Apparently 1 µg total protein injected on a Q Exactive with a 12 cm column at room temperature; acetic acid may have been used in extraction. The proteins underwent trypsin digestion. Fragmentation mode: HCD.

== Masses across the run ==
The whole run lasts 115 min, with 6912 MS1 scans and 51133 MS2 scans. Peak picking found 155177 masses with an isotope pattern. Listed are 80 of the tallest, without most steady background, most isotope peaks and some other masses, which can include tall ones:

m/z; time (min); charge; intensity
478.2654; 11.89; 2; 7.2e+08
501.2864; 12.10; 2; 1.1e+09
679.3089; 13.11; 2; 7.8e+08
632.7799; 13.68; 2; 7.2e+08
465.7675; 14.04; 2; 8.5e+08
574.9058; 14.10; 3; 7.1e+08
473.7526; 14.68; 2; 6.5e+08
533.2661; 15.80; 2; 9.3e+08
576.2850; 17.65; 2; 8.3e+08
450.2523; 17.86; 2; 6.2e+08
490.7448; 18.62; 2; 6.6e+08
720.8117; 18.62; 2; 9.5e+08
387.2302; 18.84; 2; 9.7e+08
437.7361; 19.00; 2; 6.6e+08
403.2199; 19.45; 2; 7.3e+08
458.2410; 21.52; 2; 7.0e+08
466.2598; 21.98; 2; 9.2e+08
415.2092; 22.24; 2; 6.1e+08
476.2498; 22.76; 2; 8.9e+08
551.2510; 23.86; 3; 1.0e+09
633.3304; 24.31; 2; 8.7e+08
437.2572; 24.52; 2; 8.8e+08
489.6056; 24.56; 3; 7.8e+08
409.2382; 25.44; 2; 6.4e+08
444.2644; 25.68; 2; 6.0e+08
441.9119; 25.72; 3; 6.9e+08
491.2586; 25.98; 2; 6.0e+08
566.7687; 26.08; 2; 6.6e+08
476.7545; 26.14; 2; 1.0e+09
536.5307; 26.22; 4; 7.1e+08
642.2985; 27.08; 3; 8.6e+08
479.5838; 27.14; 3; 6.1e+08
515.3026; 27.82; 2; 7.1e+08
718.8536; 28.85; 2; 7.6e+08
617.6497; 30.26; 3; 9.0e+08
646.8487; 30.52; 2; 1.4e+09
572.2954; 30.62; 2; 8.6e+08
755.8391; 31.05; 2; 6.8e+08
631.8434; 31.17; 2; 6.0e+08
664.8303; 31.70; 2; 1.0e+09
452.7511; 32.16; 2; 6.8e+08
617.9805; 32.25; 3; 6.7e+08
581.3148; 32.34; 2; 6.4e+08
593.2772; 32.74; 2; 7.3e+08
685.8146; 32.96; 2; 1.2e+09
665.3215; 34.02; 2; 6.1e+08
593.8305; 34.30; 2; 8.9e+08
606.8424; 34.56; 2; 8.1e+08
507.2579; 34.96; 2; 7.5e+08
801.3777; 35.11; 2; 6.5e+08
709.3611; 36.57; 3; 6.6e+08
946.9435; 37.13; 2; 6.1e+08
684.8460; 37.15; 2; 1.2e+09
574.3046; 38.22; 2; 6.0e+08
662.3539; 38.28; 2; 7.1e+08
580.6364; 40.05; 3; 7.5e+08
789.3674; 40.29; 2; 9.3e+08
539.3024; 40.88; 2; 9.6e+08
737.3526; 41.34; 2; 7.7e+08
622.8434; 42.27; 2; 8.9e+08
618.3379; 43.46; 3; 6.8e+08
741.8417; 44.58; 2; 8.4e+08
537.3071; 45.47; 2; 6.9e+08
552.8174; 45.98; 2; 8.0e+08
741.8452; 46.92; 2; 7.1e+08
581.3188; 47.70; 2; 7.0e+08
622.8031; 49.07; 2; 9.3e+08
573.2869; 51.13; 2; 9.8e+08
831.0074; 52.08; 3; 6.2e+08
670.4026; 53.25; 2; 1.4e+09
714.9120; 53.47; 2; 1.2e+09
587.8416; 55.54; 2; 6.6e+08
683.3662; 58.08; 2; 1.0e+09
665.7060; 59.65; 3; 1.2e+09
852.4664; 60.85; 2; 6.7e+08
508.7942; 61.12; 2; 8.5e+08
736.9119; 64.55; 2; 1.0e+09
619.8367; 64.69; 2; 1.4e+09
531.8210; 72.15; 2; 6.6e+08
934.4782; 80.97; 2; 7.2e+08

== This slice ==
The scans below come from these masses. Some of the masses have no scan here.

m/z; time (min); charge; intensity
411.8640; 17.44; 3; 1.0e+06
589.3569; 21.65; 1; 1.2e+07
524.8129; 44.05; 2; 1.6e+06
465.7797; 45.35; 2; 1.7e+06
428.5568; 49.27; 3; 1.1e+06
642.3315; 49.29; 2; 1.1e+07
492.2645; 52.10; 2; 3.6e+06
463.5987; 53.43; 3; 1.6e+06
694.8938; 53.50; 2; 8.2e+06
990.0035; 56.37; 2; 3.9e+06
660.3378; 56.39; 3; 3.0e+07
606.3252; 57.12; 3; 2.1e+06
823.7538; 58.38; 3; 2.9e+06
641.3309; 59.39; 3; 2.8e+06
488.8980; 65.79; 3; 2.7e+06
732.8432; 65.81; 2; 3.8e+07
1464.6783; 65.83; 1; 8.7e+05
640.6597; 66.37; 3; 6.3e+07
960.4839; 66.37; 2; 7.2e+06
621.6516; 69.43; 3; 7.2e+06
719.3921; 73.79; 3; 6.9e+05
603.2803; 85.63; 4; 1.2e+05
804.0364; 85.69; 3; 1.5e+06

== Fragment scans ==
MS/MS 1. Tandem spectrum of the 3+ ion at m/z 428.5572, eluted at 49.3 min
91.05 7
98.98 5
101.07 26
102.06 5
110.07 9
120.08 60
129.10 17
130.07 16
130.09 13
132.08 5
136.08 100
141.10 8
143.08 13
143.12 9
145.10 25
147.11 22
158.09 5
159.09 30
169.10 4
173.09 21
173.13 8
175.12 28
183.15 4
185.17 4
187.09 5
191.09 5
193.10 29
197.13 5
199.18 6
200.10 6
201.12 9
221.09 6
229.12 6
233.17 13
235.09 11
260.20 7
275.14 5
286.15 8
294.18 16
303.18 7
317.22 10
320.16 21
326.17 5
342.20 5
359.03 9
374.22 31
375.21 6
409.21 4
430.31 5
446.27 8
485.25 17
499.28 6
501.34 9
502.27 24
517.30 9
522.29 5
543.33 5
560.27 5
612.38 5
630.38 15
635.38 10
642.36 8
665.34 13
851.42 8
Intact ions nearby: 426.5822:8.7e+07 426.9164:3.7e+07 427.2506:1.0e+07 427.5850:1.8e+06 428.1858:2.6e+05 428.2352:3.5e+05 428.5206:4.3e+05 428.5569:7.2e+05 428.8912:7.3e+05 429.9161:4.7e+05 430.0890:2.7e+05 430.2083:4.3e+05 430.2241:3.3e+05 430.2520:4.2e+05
Likeliest peptide: TAFIWYQAQR
Match confidence: high
Not ruled out: none found
Marked peaks: 101.07 (Imm-Q) | 120.08 (Imm-F) | 136.08 (Imm-Y) | 145.10 (a2+) | 158.09 (y1-NH3+) | 159.09 (Imm-W) | 173.09 (b2+) | 175.12 (y1+) | 200.10 (internal QA) | 286.15 (y2-NH3+) | 303.18 (y2+) | 320.16 (b3+) | 374.22 (y3+) | 485.25 (y4-NH3+) | 502.27 (y4+) | 665.34 (y5+) | 851.42 (y6+)

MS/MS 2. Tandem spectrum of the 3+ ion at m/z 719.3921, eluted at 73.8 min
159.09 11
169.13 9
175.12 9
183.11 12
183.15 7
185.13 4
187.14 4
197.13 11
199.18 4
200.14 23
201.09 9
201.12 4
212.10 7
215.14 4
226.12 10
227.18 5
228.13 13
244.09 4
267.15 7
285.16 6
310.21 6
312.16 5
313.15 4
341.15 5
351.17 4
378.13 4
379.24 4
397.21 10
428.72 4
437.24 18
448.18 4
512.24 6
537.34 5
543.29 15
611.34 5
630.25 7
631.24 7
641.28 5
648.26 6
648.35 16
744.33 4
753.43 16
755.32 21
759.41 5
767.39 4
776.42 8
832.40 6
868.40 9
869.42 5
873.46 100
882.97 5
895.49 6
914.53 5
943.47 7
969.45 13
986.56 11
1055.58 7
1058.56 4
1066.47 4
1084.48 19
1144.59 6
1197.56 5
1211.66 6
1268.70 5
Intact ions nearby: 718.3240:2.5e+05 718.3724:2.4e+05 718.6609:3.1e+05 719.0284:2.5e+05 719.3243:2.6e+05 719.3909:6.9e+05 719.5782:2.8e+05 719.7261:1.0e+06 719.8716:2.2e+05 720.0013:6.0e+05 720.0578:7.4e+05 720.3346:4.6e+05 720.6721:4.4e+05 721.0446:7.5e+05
Likeliest peptide: QVPVLSVDGFQIPQSMAIAR
Match confidence: fairly high
Not ruled out: none found
Marked peaks: 175.12 (y1+) | 200.14 (a2+) | 228.13 (b2+) | 310.21 (internal PVL) | 313.15 (internal PQS) | 428.72 (y8-NH3++) | 437.24 (y8++) | 448.18 (internal DGFQ) | 537.34 (b5+) | 648.35 (y6+) | 776.42 (y7+) | 873.46 (y8+) | 895.49 (b9+) | 986.56 (y9+)
Probably co-isolated: QAFDDAIAELDTLNEDSYK (3+, m/z 720.00): 397.21 (y3+) | 512.24 (y4+) | 641.28 (y5+) | 648.26 (b6+) | 755.32 (y6+) | 969.45 (y8+) | 1084.48 (y9+) | 1197.56 (y10+)

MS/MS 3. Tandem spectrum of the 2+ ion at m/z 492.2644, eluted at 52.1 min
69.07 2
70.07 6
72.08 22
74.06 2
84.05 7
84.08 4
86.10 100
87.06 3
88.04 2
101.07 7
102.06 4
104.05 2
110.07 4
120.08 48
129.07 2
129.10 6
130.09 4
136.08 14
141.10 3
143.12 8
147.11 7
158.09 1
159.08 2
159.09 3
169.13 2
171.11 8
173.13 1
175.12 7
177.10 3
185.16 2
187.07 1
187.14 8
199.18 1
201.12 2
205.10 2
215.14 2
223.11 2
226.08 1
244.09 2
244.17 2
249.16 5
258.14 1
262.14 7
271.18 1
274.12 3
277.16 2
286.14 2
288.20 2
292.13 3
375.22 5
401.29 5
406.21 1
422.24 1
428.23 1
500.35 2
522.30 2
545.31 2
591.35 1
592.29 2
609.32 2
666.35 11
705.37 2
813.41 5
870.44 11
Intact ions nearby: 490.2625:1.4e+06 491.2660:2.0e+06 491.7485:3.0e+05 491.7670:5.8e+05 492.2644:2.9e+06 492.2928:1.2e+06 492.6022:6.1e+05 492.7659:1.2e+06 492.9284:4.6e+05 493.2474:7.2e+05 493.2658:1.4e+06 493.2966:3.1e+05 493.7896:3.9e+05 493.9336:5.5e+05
Likeliest peptide: LGFGSFIDK
Match confidence: high
Not ruled out: none found
Marked peaks: 84.08 (Imm-K-NH3) | 86.10 (Imm-L/I) | 88.04 (Imm-D) | 120.08 (Imm-F) | 129.10 (y1-H2O+) | 130.09 (y1-NH3+) | 143.12 (a2+) | 147.11 (y1+) | 171.11 (b2+) | 177.10 (internal GF-CO) | 205.10 (internal GF) | 262.14 (y2+) | 274.12 (internal FGS-H2O) | 292.13 (internal FGS) | 375.22 (y3+) | 522.30 (y4+) | 609.32 (y5+) | 666.35 (y6+) | 813.41 (y7+) | 870.44 (y8+)

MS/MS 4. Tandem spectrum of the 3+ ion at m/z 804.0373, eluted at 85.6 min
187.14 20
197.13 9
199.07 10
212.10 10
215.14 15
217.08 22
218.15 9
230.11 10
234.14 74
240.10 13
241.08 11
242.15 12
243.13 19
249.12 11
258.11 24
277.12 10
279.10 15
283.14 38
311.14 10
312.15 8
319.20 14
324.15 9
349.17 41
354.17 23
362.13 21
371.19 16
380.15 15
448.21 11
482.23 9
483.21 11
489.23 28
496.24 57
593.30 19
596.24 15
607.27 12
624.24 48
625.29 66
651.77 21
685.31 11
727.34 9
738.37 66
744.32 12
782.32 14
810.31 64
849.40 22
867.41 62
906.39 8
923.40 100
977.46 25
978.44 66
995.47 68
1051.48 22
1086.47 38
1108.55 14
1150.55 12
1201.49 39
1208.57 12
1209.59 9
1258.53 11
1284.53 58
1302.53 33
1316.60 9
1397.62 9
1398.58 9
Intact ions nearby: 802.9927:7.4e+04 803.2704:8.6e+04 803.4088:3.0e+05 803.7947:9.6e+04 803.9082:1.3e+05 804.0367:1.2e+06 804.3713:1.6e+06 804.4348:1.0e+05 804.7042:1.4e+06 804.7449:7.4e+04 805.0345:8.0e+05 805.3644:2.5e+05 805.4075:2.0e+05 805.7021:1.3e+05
Likeliest peptide: DDQQHWLYDTIQEIEFDSK
Match confidence: high
Not ruled out: none found
Marked peaks: 187.14 (internal TI-CO) | 197.13 (internal TI-H2O) | 199.07 (internal DT-H2O) | 215.14 (internal TI) | 217.08 (internal DT) | 230.11 (internal QE-CO) | 234.14 (y2+) | 240.10 (internal QE-H2O) | 242.15 (internal IQ) | 243.13 (internal EI) | 249.12 (internal EF-CO) | 258.11 (internal QE) | 277.12 (internal EF) | 279.10 (internal YD) | 324.15 (internal HW) | 349.17 (y3+) | 362.13 (internal YDT-H2O) | 371.19 (internal IQE) | 380.15 (internal YDT) | 489.23 (y8-H2O++) | 496.24 (y4+) | 596.24 (a5+) | 607.27 (y5-H2O+) | 624.24 (b5+) | 625.29 (y5+) | 651.77 (b10++) | 738.37 (y6+) | 782.32 (a6+) | 810.31 (b6+) | 849.40 (y7-H2O+) | 867.41 (y7+) | 906.39 (b7-NH3+) | 923.40 (b7+) | 977.46 (y8-H2O+) | 978.44 (y8-NH3+) | 995.47 (y8+) | 1086.47 (b8+) | 1108.55 (y9+) | 1201.49 (b9+) | 1209.59 (y10+) | 1284.53 (b10-H2O+) | 1302.53 (b10+) | 1397.62 (b11-H2O+) | 1398.58 (b11-NH3+)

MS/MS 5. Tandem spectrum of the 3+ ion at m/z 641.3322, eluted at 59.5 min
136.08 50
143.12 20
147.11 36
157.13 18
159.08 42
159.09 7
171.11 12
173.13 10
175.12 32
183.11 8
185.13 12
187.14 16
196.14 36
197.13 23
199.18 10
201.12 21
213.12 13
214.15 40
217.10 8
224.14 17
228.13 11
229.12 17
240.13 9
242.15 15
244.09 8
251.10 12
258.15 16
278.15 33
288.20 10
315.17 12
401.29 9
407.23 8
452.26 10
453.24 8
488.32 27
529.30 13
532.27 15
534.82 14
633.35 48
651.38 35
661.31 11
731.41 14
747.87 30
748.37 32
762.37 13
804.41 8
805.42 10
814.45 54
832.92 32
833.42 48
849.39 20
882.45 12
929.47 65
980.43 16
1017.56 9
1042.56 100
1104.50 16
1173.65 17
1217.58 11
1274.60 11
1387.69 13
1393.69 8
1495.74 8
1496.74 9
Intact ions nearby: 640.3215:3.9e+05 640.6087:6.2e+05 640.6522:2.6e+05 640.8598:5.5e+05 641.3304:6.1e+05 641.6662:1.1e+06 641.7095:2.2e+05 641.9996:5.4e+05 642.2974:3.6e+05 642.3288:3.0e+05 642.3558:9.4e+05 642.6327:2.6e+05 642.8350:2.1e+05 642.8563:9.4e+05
Likeliest peptide: SAVGICSMGVMRPELIMK
Match confidence: fairly high
Not ruled out: none found
Marked peaks: 147.11 (y1+) | 159.08 (b2+) | 240.13 (b3-H2O+) | 258.15 (b3+) | 278.15 (y2+) | 315.17 (b4+) | 747.87 (y13++) | 748.37 (y13++ iso1) | 804.41 (y14++) | 832.92 (y15++) | 833.42 (y15++ iso1) | 882.45 (y16++) | 1017.56 (y8+) | 1173.65 (y10+)

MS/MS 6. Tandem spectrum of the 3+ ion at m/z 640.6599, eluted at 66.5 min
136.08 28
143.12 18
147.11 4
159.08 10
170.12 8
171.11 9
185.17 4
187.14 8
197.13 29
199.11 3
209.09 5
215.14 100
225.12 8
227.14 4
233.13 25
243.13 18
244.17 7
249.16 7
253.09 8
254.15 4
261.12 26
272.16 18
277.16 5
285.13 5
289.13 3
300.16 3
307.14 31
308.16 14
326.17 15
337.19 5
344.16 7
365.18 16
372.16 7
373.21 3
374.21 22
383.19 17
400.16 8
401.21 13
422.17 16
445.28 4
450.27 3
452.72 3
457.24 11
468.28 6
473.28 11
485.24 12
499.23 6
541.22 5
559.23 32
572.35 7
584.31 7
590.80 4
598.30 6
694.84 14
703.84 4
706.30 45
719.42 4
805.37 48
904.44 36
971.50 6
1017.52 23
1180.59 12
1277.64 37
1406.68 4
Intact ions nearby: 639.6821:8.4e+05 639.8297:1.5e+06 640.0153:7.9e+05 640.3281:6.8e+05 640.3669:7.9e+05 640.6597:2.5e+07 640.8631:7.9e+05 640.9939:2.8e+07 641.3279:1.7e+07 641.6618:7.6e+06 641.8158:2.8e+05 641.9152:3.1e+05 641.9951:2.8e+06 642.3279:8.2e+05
Likeliest peptide: EITGIEPYLVVFHDC[+57.0215]K
Match confidence: high
Not ruled out: none found
Marked peaks: 136.08 (Imm-Y) | 143.12 (internal GI-CO) | 147.11 (y1+) | 159.08 (internal TG) | 171.11 (internal GI) | 215.14 (a2+) | 225.12 (b2-H2O+) | 233.13 (internal PY-CO) | 243.13 (b2+) | 249.16 (internal YL-CO) | 253.09 (internal HD) | 254.15 (internal ITG-H2O) | 261.12 (internal PY) | 272.16 (internal ITG) | 277.16 (internal YL) | 285.13 (internal FH) | 289.13 (y2-H2O+) | 300.16 (internal GIE) | 307.14 (y2+) | 326.17 (b3-H2O+) | 373.21 (a4+) | 374.21 (internal PYL) | 383.19 (b4-H2O+) | 400.16 (internal FHD) | 401.21 (b4+) | 422.17 (y3+) | 452.72 (y7++) | 473.28 (internal PYLV) | 499.23 (internal VFHD) | 541.22 (y4-H2O+) | 559.23 (y4+) | 572.35 (internal PYLVV) | 590.80 (y9++) | 694.84 (y11-H2O++) | 703.84 (y11++) | 706.30 (y5+) | 719.42 (internal PYLVVF) | 805.37 (y6+) | 904.44 (y7+) | 1017.52 (y8+) | 1180.59 (y9+) | 1277.64 (y10+) | 1406.68 (y11+)

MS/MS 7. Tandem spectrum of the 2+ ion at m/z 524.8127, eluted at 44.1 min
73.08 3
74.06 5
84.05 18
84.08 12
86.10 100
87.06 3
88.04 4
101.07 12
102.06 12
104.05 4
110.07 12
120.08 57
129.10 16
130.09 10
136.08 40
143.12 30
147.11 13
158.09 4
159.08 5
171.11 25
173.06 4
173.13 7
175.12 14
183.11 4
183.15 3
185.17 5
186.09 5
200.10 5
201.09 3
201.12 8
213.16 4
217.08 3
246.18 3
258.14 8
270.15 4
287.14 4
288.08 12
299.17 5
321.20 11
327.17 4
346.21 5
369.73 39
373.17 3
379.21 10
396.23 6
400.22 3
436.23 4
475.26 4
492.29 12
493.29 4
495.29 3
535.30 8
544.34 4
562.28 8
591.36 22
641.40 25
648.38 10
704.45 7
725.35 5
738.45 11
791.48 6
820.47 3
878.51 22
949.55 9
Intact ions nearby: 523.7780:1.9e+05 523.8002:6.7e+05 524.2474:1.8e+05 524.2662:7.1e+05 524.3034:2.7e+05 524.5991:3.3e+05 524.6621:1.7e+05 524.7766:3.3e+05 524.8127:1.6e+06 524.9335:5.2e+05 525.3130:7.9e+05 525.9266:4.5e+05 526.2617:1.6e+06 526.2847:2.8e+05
Likeliest peptide: VASSIVIGFR
Match confidence: high
Not ruled out: none found
Marked peaks: 86.10 (Imm-L/I) | 120.08 (Imm-F) | 143.12 (a2+) | 158.09 (y1-NH3+) | 159.08 (internal AS) | 171.11 (b2+) | 173.13 (internal SI-CO) | 175.12 (y1+) | 183.11 (internal SI-H2O) | 185.17 (internal IV-CO) | 201.12 (internal SI) | 213.16 (internal IV) | 258.14 (b3+) | 327.17 (b4-H2O+) | 379.21 (y3+) | 492.29 (y4+) | 591.36 (y5+) | 704.45 (y6+) | 791.48 (y7+) | 878.51 (y8+) | 949.55 (y9+)

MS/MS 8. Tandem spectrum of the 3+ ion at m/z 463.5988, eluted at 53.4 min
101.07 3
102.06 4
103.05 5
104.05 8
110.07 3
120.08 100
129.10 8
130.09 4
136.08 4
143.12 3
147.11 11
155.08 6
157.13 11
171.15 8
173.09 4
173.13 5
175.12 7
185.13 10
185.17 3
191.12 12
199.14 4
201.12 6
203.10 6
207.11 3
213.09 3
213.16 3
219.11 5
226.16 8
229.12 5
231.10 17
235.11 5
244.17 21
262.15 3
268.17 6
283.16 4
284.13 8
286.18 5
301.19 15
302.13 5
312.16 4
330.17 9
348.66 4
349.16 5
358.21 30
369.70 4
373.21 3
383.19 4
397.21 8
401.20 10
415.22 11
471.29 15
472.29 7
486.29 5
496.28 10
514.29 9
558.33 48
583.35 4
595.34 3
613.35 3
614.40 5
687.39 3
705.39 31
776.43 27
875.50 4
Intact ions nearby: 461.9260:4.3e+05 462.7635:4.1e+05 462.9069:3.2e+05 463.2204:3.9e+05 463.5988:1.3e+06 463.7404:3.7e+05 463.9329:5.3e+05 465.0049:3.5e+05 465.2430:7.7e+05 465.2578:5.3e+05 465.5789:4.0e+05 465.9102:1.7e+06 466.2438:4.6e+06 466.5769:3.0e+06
Likeliest peptide: LATEVVAFSLGGPK
Match confidence: high
Not ruled out: none found
Marked peaks: 102.06 (Imm-E) | 120.08 (Imm-F) | 129.10 (y1-H2O+) | 130.09 (y1-NH3+) | 147.11 (y1+) | 155.08 (internal GP) | 157.13 (a2+) | 171.15 (internal VV-CO) | 173.09 (internal AT) | 173.13 (internal SL-CO) | 185.13 (b2+) | 191.12 (internal AF-CO) | 199.14 (internal VV) | 201.12 (internal SL) | 203.10 (internal TE-CO) | 207.11 (internal FS-CO) | 213.09 (internal TE-H2O) | 219.11 (internal AF) | 226.16 (y2-H2O+) | 229.12 (internal EV) | 231.10 (internal TE) | 235.11 (internal FS) | 244.17 (y2+) | 268.17 (b3-H2O+) | 284.13 (internal ATE-H2O) | 286.18 (b3+) | 301.19 (y3+) | 302.13 (internal ATE) | 312.16 (internal TEV-H2O) | 330.17 (internal TEV) | 358.21 (y4+) | 397.21 (b4-H2O+) | 401.20 (internal ATEV) | 415.22 (b4+) | 471.29 (y5+) | 486.29 (a5+) | 496.28 (b5-H2O+) | 514.29 (b5+) | 558.33 (y6+) | 595.34 (b6-H2O+) | 687.39 (y7-H2O+) | 705.39 (y7+) | 776.43 (y8+) | 875.50 (y9+)

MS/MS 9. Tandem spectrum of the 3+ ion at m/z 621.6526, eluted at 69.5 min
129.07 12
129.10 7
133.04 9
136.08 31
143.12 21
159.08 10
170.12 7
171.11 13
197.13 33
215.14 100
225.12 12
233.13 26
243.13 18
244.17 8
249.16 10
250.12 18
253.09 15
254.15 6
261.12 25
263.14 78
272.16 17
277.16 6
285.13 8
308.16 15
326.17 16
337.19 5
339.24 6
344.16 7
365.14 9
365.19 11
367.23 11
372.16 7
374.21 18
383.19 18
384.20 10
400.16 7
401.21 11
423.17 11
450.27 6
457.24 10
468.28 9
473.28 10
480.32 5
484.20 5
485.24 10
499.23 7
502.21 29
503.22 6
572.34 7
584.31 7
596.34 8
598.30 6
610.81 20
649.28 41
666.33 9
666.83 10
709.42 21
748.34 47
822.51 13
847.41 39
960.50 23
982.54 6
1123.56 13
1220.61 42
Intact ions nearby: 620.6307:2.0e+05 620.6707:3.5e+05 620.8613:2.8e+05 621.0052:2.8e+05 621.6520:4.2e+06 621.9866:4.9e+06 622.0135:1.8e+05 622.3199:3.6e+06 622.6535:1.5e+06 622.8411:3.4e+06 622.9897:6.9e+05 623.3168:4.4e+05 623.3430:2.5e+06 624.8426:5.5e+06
Against scan 6, this peptide measures about 57.02 Da lighter. Shared peaks include scan 6's b2+ and b4+. Shifted by that mass: scan 6's y2+ to 250.12, y4+ to 502.21, y5+ to 649.28, y6+ to 748.34, y7+ to 847.41.
Likeliest peptide: EITGIEPYLVVFHDCK
Match confidence: high
Not ruled out: none found
Marked peaks: 129.10 (y1-H2O+) | 136.08 (Imm-Y) | 143.12 (internal GI-CO) | 159.08 (internal TG) | 171.11 (internal GI) | 215.14 (a2+) | 225.12 (b2-H2O+) | 233.13 (internal PY-CO) | 243.13 (b2+) | 249.16 (internal YL-CO) | 250.12 (y2+) | 253.09 (internal HD) | 254.15 (internal ITG-H2O) | 261.12 (internal PY) | 272.16 (internal ITG) | 277.16 (internal YL) | 285.13 (internal FH) | 326.17 (b3-H2O+) | 374.21 (internal PYL) | 383.19 (b4-H2O+) | 384.20 (internal VFH) | 400.16 (internal FHD) | 401.21 (b4+) | 473.28 (internal PYLV) | 484.20 (y4-H2O+) | 499.23 (internal VFHD) | 502.21 (y4+) | 572.34 (internal PYLVV) | 610.81 (y10++) | 649.28 (y5+) | 666.33 (y11-H2O++) | 666.83 (y11-H2O++ iso1) | 748.34 (y6+) | 847.41 (y7+) | 960.50 (y8+) | 1123.56 (y9+) | 1220.61 (y10+)

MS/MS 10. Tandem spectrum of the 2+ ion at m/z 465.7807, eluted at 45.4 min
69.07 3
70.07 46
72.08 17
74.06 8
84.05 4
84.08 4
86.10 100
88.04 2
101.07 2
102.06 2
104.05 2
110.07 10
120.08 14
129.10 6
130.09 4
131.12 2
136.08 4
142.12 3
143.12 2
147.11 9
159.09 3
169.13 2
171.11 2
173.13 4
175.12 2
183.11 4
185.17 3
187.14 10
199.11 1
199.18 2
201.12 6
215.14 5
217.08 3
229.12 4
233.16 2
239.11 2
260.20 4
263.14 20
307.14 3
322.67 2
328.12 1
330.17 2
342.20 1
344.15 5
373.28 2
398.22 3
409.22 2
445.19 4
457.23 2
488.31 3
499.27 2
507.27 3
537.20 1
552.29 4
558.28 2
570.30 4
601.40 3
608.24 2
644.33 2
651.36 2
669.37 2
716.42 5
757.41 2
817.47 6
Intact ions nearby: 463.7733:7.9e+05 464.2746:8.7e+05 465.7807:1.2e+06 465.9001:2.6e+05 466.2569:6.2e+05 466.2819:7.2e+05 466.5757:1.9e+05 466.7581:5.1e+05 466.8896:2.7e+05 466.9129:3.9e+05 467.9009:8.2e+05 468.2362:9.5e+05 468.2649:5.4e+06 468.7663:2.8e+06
Likeliest peptide: ITDLDILK
Match confidence: high
Not ruled out: none found
Marked peaks: 74.06 (Imm-T) | 84.08 (Imm-K-NH3) | 86.10 (Imm-L/I) | 88.04 (Imm-D) | 129.10 (y1-H2O+) | 130.09 (y1-NH3+) | 147.11 (y1+) | 187.14 (a2+) | 215.14 (b2+) | 260.20 (y2+) | 330.17 (b3+) | 342.20 (internal LDI) | 344.15 (internal DLD) | 373.28 (y3+) | 445.19 (internal TDLD) | 488.31 (y4+) | 558.28 (b5+) | 601.40 (y5+) | 716.42 (y6+) | 817.47 (y7+)

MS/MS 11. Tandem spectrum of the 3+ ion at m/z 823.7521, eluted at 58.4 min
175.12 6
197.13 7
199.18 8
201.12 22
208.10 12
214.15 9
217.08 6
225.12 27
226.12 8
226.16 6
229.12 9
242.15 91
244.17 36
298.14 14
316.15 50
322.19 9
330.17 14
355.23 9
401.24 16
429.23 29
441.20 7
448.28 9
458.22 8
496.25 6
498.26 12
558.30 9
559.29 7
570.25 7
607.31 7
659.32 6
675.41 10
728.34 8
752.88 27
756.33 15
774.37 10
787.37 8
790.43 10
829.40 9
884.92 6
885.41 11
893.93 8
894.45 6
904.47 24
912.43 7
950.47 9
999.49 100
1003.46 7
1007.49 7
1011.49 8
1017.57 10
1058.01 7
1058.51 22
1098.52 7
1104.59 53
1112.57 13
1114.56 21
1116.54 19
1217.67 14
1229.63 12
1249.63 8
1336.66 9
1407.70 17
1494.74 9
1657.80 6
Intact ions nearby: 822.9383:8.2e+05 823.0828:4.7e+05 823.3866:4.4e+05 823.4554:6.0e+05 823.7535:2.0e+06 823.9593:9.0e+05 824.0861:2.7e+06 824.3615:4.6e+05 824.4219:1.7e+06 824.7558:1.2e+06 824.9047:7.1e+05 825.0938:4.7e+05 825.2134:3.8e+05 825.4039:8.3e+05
Likeliest peptide: LQLTDIQYSASHIPQSEQWPK
Match confidence: high
Not ruled out: none found
Marked peaks: 201.12 (internal DI-CO) | 214.15 (a2+) | 217.08 (internal TD) | 225.12 (b2-NH3+) | 226.12 (internal PQ) | 226.16 (y2-H2O+) | 229.12 (internal DI) | 242.15 (b2+) | 244.17 (y2+) | 330.17 (internal LTD) | 355.23 (b3+) | 458.22 (internal QLTD) | 558.30 (y4+) | 570.25 (internal PQSEQ) | 756.33 (internal PQSEQW) | 774.37 (y6+) | 829.40 (y14++) | 884.92 (y15-NH3++) | 885.41 (y7-NH3+) | 999.49 (y8+) | 1007.49 (y17++) | 1058.01 (y18++) | 1112.57 (y9+) | 1114.56 (y19++) | 1249.63 (y10+) | 1336.66 (y11+) | 1407.70 (y12+) | 1494.74 (y13+) | 1657.80 (y14+)

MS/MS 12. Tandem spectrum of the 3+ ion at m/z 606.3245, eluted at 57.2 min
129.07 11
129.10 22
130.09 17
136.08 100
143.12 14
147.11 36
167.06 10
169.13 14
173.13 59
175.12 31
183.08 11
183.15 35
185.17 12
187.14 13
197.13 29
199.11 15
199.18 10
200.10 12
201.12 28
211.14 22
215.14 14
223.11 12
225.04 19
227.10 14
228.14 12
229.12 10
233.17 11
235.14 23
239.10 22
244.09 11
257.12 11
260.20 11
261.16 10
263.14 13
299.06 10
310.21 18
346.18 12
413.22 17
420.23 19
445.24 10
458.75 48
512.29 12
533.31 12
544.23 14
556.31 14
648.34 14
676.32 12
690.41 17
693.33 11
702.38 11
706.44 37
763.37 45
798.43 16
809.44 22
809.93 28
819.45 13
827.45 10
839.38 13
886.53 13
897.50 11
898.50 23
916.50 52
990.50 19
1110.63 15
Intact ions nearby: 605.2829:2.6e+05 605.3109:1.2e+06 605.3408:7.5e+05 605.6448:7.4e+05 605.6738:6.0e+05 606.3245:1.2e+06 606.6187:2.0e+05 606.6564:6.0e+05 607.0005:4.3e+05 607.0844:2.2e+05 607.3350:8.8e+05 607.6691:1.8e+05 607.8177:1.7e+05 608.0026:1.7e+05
Likeliest peptide: AGANVVLTTGGIDDLC[+57.0215]LK
Match confidence: high
Not ruled out: none found
Marked peaks: 129.07 (b2+) | 129.10 (y1-H2O+) | 130.09 (y1-NH3+) | 147.11 (y1+) | 200.10 (b3+) | 228.14 (internal GGI) | 260.20 (y2+) | 413.22 (b5+) | 420.23 (y3+) | 512.29 (b6+) | 533.31 (y4+) | 648.34 (y5+) | 763.37 (y6+) | 809.44 (y15++) | 827.45 (b9+) | 990.50 (y9+)

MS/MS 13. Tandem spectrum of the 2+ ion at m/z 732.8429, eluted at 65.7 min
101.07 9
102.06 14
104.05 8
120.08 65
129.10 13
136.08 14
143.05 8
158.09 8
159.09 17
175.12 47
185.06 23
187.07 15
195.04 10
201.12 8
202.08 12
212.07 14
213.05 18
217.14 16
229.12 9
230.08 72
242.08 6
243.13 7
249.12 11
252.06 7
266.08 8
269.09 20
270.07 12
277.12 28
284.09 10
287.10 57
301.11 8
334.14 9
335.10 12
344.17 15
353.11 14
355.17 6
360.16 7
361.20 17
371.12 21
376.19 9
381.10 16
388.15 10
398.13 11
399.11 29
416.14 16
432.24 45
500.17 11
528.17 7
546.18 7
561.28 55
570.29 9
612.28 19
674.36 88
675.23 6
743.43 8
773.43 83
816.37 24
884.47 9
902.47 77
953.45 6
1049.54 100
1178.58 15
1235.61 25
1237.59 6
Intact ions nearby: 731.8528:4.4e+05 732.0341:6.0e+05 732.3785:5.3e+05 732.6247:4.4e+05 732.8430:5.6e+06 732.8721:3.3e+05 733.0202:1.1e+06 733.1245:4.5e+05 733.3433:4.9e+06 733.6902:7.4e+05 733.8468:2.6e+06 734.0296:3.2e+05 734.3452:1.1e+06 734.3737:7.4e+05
Likeliest peptide: DNGEFEVIEAWR
Match confidence: high
Not ruled out: none found
Marked peaks: 102.06 (Imm-E) | 120.08 (Imm-F) | 158.09 (y1-NH3+) | 159.09 (Imm-W) | 175.12 (y1+) | 187.07 (internal GE) | 201.12 (internal EV-CO) | 202.08 (a2+) | 212.07 (b2-H2O+) | 213.05 (b2-NH3+) | 229.12 (internal EV) | 230.08 (b2+) | 243.13 (internal IE) | 249.12 (internal EF-CO) | 269.09 (b3-H2O+) | 270.07 (b3-NH3+) | 277.12 (internal EF) | 287.10 (b3+) | 301.11 (internal NGE) | 334.14 (internal GEF) | 344.17 (y2-NH3+) | 361.20 (y2+) | 376.19 (internal FEV) | 388.15 (a4+) | 398.13 (b4-H2O+) | 399.11 (b4-NH3+) | 416.14 (b4+) | 432.24 (y3+) | 546.18 (b5-NH3+) | 561.28 (y4+) | 674.36 (y5+) | 675.23 (b6-NH3+) | 773.43 (y6+) | 884.47 (y7-H2O+) | 902.47 (y7+) | 1049.54 (y8+) | 1178.58 (y9+) | 1235.61 (y10+)

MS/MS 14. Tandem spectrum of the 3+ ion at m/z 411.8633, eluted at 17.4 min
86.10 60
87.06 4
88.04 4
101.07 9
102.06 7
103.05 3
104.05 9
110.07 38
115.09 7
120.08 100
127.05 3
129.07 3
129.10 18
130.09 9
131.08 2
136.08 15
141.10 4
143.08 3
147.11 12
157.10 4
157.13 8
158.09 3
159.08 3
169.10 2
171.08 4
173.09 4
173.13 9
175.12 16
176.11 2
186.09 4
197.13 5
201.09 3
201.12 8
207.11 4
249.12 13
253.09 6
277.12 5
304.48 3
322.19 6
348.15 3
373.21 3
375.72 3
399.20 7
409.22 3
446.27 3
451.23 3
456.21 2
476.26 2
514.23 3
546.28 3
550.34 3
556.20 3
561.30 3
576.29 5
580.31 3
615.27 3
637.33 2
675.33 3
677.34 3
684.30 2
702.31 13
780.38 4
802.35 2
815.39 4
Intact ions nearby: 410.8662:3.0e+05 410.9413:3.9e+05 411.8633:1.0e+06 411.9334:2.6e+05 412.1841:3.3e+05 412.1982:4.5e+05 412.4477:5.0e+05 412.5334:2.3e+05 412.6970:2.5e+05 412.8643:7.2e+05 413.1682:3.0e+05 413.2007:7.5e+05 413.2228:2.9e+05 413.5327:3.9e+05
Likeliest peptide: FEAAISTDHDK
Match confidence: high
Not ruled out: none found
Marked peaks: 86.10 (Imm-L/I) | 88.04 (Imm-D) | 102.06 (Imm-E) | 110.07 (Imm-H) | 115.09 (internal AA-CO) | 120.08 (Imm-F) | 129.10 (y1-H2O+) | 130.09 (y1-NH3+) | 143.08 (internal AA) | 147.11 (y1+) | 173.09 (internal EA-CO) | 173.13 (internal IS-CO) | 201.09 (internal EA) | 201.12 (internal IS) | 249.12 (a2+) | 253.09 (internal DH) | 277.12 (b2+) | 348.15 (b3+) | 373.21 (internal AIST) | 399.20 (y3+) | 514.23 (y4+) | 615.27 (y5+) | 684.30 (y6-H2O+) | 702.31 (y6+) | 815.39 (y7+)

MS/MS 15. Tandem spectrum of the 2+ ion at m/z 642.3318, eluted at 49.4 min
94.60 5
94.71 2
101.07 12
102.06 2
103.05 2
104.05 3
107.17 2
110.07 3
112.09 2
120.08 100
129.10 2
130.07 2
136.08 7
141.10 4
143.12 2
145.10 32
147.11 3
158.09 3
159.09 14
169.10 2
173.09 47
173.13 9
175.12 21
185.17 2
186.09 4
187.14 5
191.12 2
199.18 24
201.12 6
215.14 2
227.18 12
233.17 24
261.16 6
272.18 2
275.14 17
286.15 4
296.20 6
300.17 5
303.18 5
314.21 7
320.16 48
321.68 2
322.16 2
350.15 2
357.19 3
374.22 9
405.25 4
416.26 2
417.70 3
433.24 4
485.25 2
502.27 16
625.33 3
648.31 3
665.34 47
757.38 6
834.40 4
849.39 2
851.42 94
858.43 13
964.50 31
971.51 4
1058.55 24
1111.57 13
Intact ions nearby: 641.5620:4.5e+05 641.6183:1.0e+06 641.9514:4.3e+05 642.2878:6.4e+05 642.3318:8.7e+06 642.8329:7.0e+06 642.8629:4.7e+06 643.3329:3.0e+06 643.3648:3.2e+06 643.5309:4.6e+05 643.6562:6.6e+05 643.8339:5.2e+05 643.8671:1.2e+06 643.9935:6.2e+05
Same neutral mass as scan 1, at another charge and at about the same time. The peaks in common include that scan's b2+, b3+, y1+, y2+, y3+, y4+, y5+ and y6+.
Likeliest peptide: TAFIWYQAQR
Match confidence: high
Not ruled out: none found
Marked peaks: 101.07 (Imm-Q) | 112.09 (Imm-R-NH3) | 120.08 (Imm-F) | 136.08 (Imm-Y) | 145.10 (a2+) | 158.09 (y1-NH3+) | 159.09 (Imm-W) | 173.09 (b2+) | 175.12 (y1+) | 233.17 (internal FI-CO) | 261.16 (internal FI) | 272.18 (internal IW-CO) | 286.15 (y2-NH3+) | 300.17 (internal IW) | 303.18 (y2+) | 320.16 (b3+) | 322.16 (internal WY-CO) | 350.15 (internal WY) | 357.19 (y3-NH3+) | 374.22 (y3+) | 405.25 (a4+) | 417.70 (y6-NH3++) | 433.24 (b4+) | 485.25 (y4-NH3+) | 502.27 (y4+) | 648.31 (y5-NH3+) | 665.34 (y5+) | 851.42 (y6+) | 964.50 (y7+) | 1111.57 (y8+)

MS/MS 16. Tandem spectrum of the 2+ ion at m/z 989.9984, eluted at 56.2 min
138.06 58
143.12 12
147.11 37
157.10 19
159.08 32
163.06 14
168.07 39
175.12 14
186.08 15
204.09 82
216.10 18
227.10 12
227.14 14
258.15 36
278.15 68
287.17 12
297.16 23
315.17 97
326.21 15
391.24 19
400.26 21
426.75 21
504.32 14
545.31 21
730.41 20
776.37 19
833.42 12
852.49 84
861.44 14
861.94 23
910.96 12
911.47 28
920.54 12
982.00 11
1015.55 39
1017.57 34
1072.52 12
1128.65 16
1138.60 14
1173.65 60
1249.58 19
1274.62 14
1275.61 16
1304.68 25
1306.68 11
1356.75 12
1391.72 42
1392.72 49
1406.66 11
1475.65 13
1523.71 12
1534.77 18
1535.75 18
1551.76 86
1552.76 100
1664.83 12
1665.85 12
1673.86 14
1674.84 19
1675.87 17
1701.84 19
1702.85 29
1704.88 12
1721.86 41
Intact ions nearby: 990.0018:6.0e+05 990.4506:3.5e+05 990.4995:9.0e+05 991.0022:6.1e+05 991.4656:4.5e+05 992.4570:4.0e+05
Relative to scan 5, this peptide measures about 57.01 Da heavier. Shared peaks include scan 5's b2+, b3+, b4+, y1+, y2+, y8+ and y10+. Shifted by that mass, divided by the ion's charge: scan 5's y13++ to 776.37, y15++ to 861.44, y16++ to 910.96.
Likeliest peptide: SAVGIC[+57.0215]SMGVMRPELIMK
Match confidence: fairly high
Not ruled out: none found
Marked peaks: 147.11 (y1+) | 157.10 (internal VG) | 159.08 (b2+) | 227.10 (internal PE) | 258.15 (b3+) | 278.15 (y2+) | 287.17 (a4+) | 297.16 (b4-H2O+) | 315.17 (b4+) | 391.24 (y3+) | 504.32 (y4+) | 730.41 (y6+) | 776.37 (y13++) | 861.44 (y15++) | 861.94 (y15++ iso1) | 910.96 (y16++) | 1017.57 (y8+) | 1173.65 (y10+) | 1249.58 (b12+) | 1304.68 (y11+) | 1391.72 (y12+) | 1392.72 (y12+ iso1) | 1551.76 (y13+) | 1552.76 (y13+ iso1) | 1664.83 (y14+) | 1673.86 (a16+) | 1701.84 (b16+) | 1702.85 (b16+ iso1) | 1721.86 (y15+)

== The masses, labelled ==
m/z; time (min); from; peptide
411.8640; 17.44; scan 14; FEAAISTDHDK
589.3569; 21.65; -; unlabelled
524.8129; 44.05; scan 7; VASSIVIGFR
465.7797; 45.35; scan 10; ITDLDILK
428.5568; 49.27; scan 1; TAFIWYQAQR
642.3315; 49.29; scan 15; TAFIWYQAQR
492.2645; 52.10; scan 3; LGFGSFIDK
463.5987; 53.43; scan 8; LATEVVAFSLGGPK
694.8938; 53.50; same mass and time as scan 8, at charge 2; LATEVVAFSLGGPK
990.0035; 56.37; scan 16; SAVGIC[+57.0215]SMGVMRPELIMK
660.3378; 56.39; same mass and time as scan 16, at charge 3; SAVGIC[+57.0215]SMGVMRPELIMK
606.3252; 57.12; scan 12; AGANVVLTTGGIDDLC[+57.0215]LK
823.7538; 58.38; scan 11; LQLTDIQYSASHIPQSEQWPK
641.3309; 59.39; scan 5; SAVGICSMGVMRPELIMK
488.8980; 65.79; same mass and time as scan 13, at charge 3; DNGEFEVIEAWR
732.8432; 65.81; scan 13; DNGEFEVIEAWR
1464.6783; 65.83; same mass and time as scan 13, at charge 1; DNGEFEVIEAWR
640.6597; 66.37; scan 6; EITGIEPYLVVFHDC[+57.0215]K
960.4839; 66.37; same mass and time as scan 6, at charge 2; EITGIEPYLVVFHDC[+57.0215]K
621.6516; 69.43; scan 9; EITGIEPYLVVFHDCK
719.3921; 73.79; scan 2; QVPVLSVDGFQIPQSMAIAR
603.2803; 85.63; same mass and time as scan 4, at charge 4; DDQQHWLYDTIQEIEFDSK
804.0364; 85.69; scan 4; DDQQHWLYDTIQEIEFDSK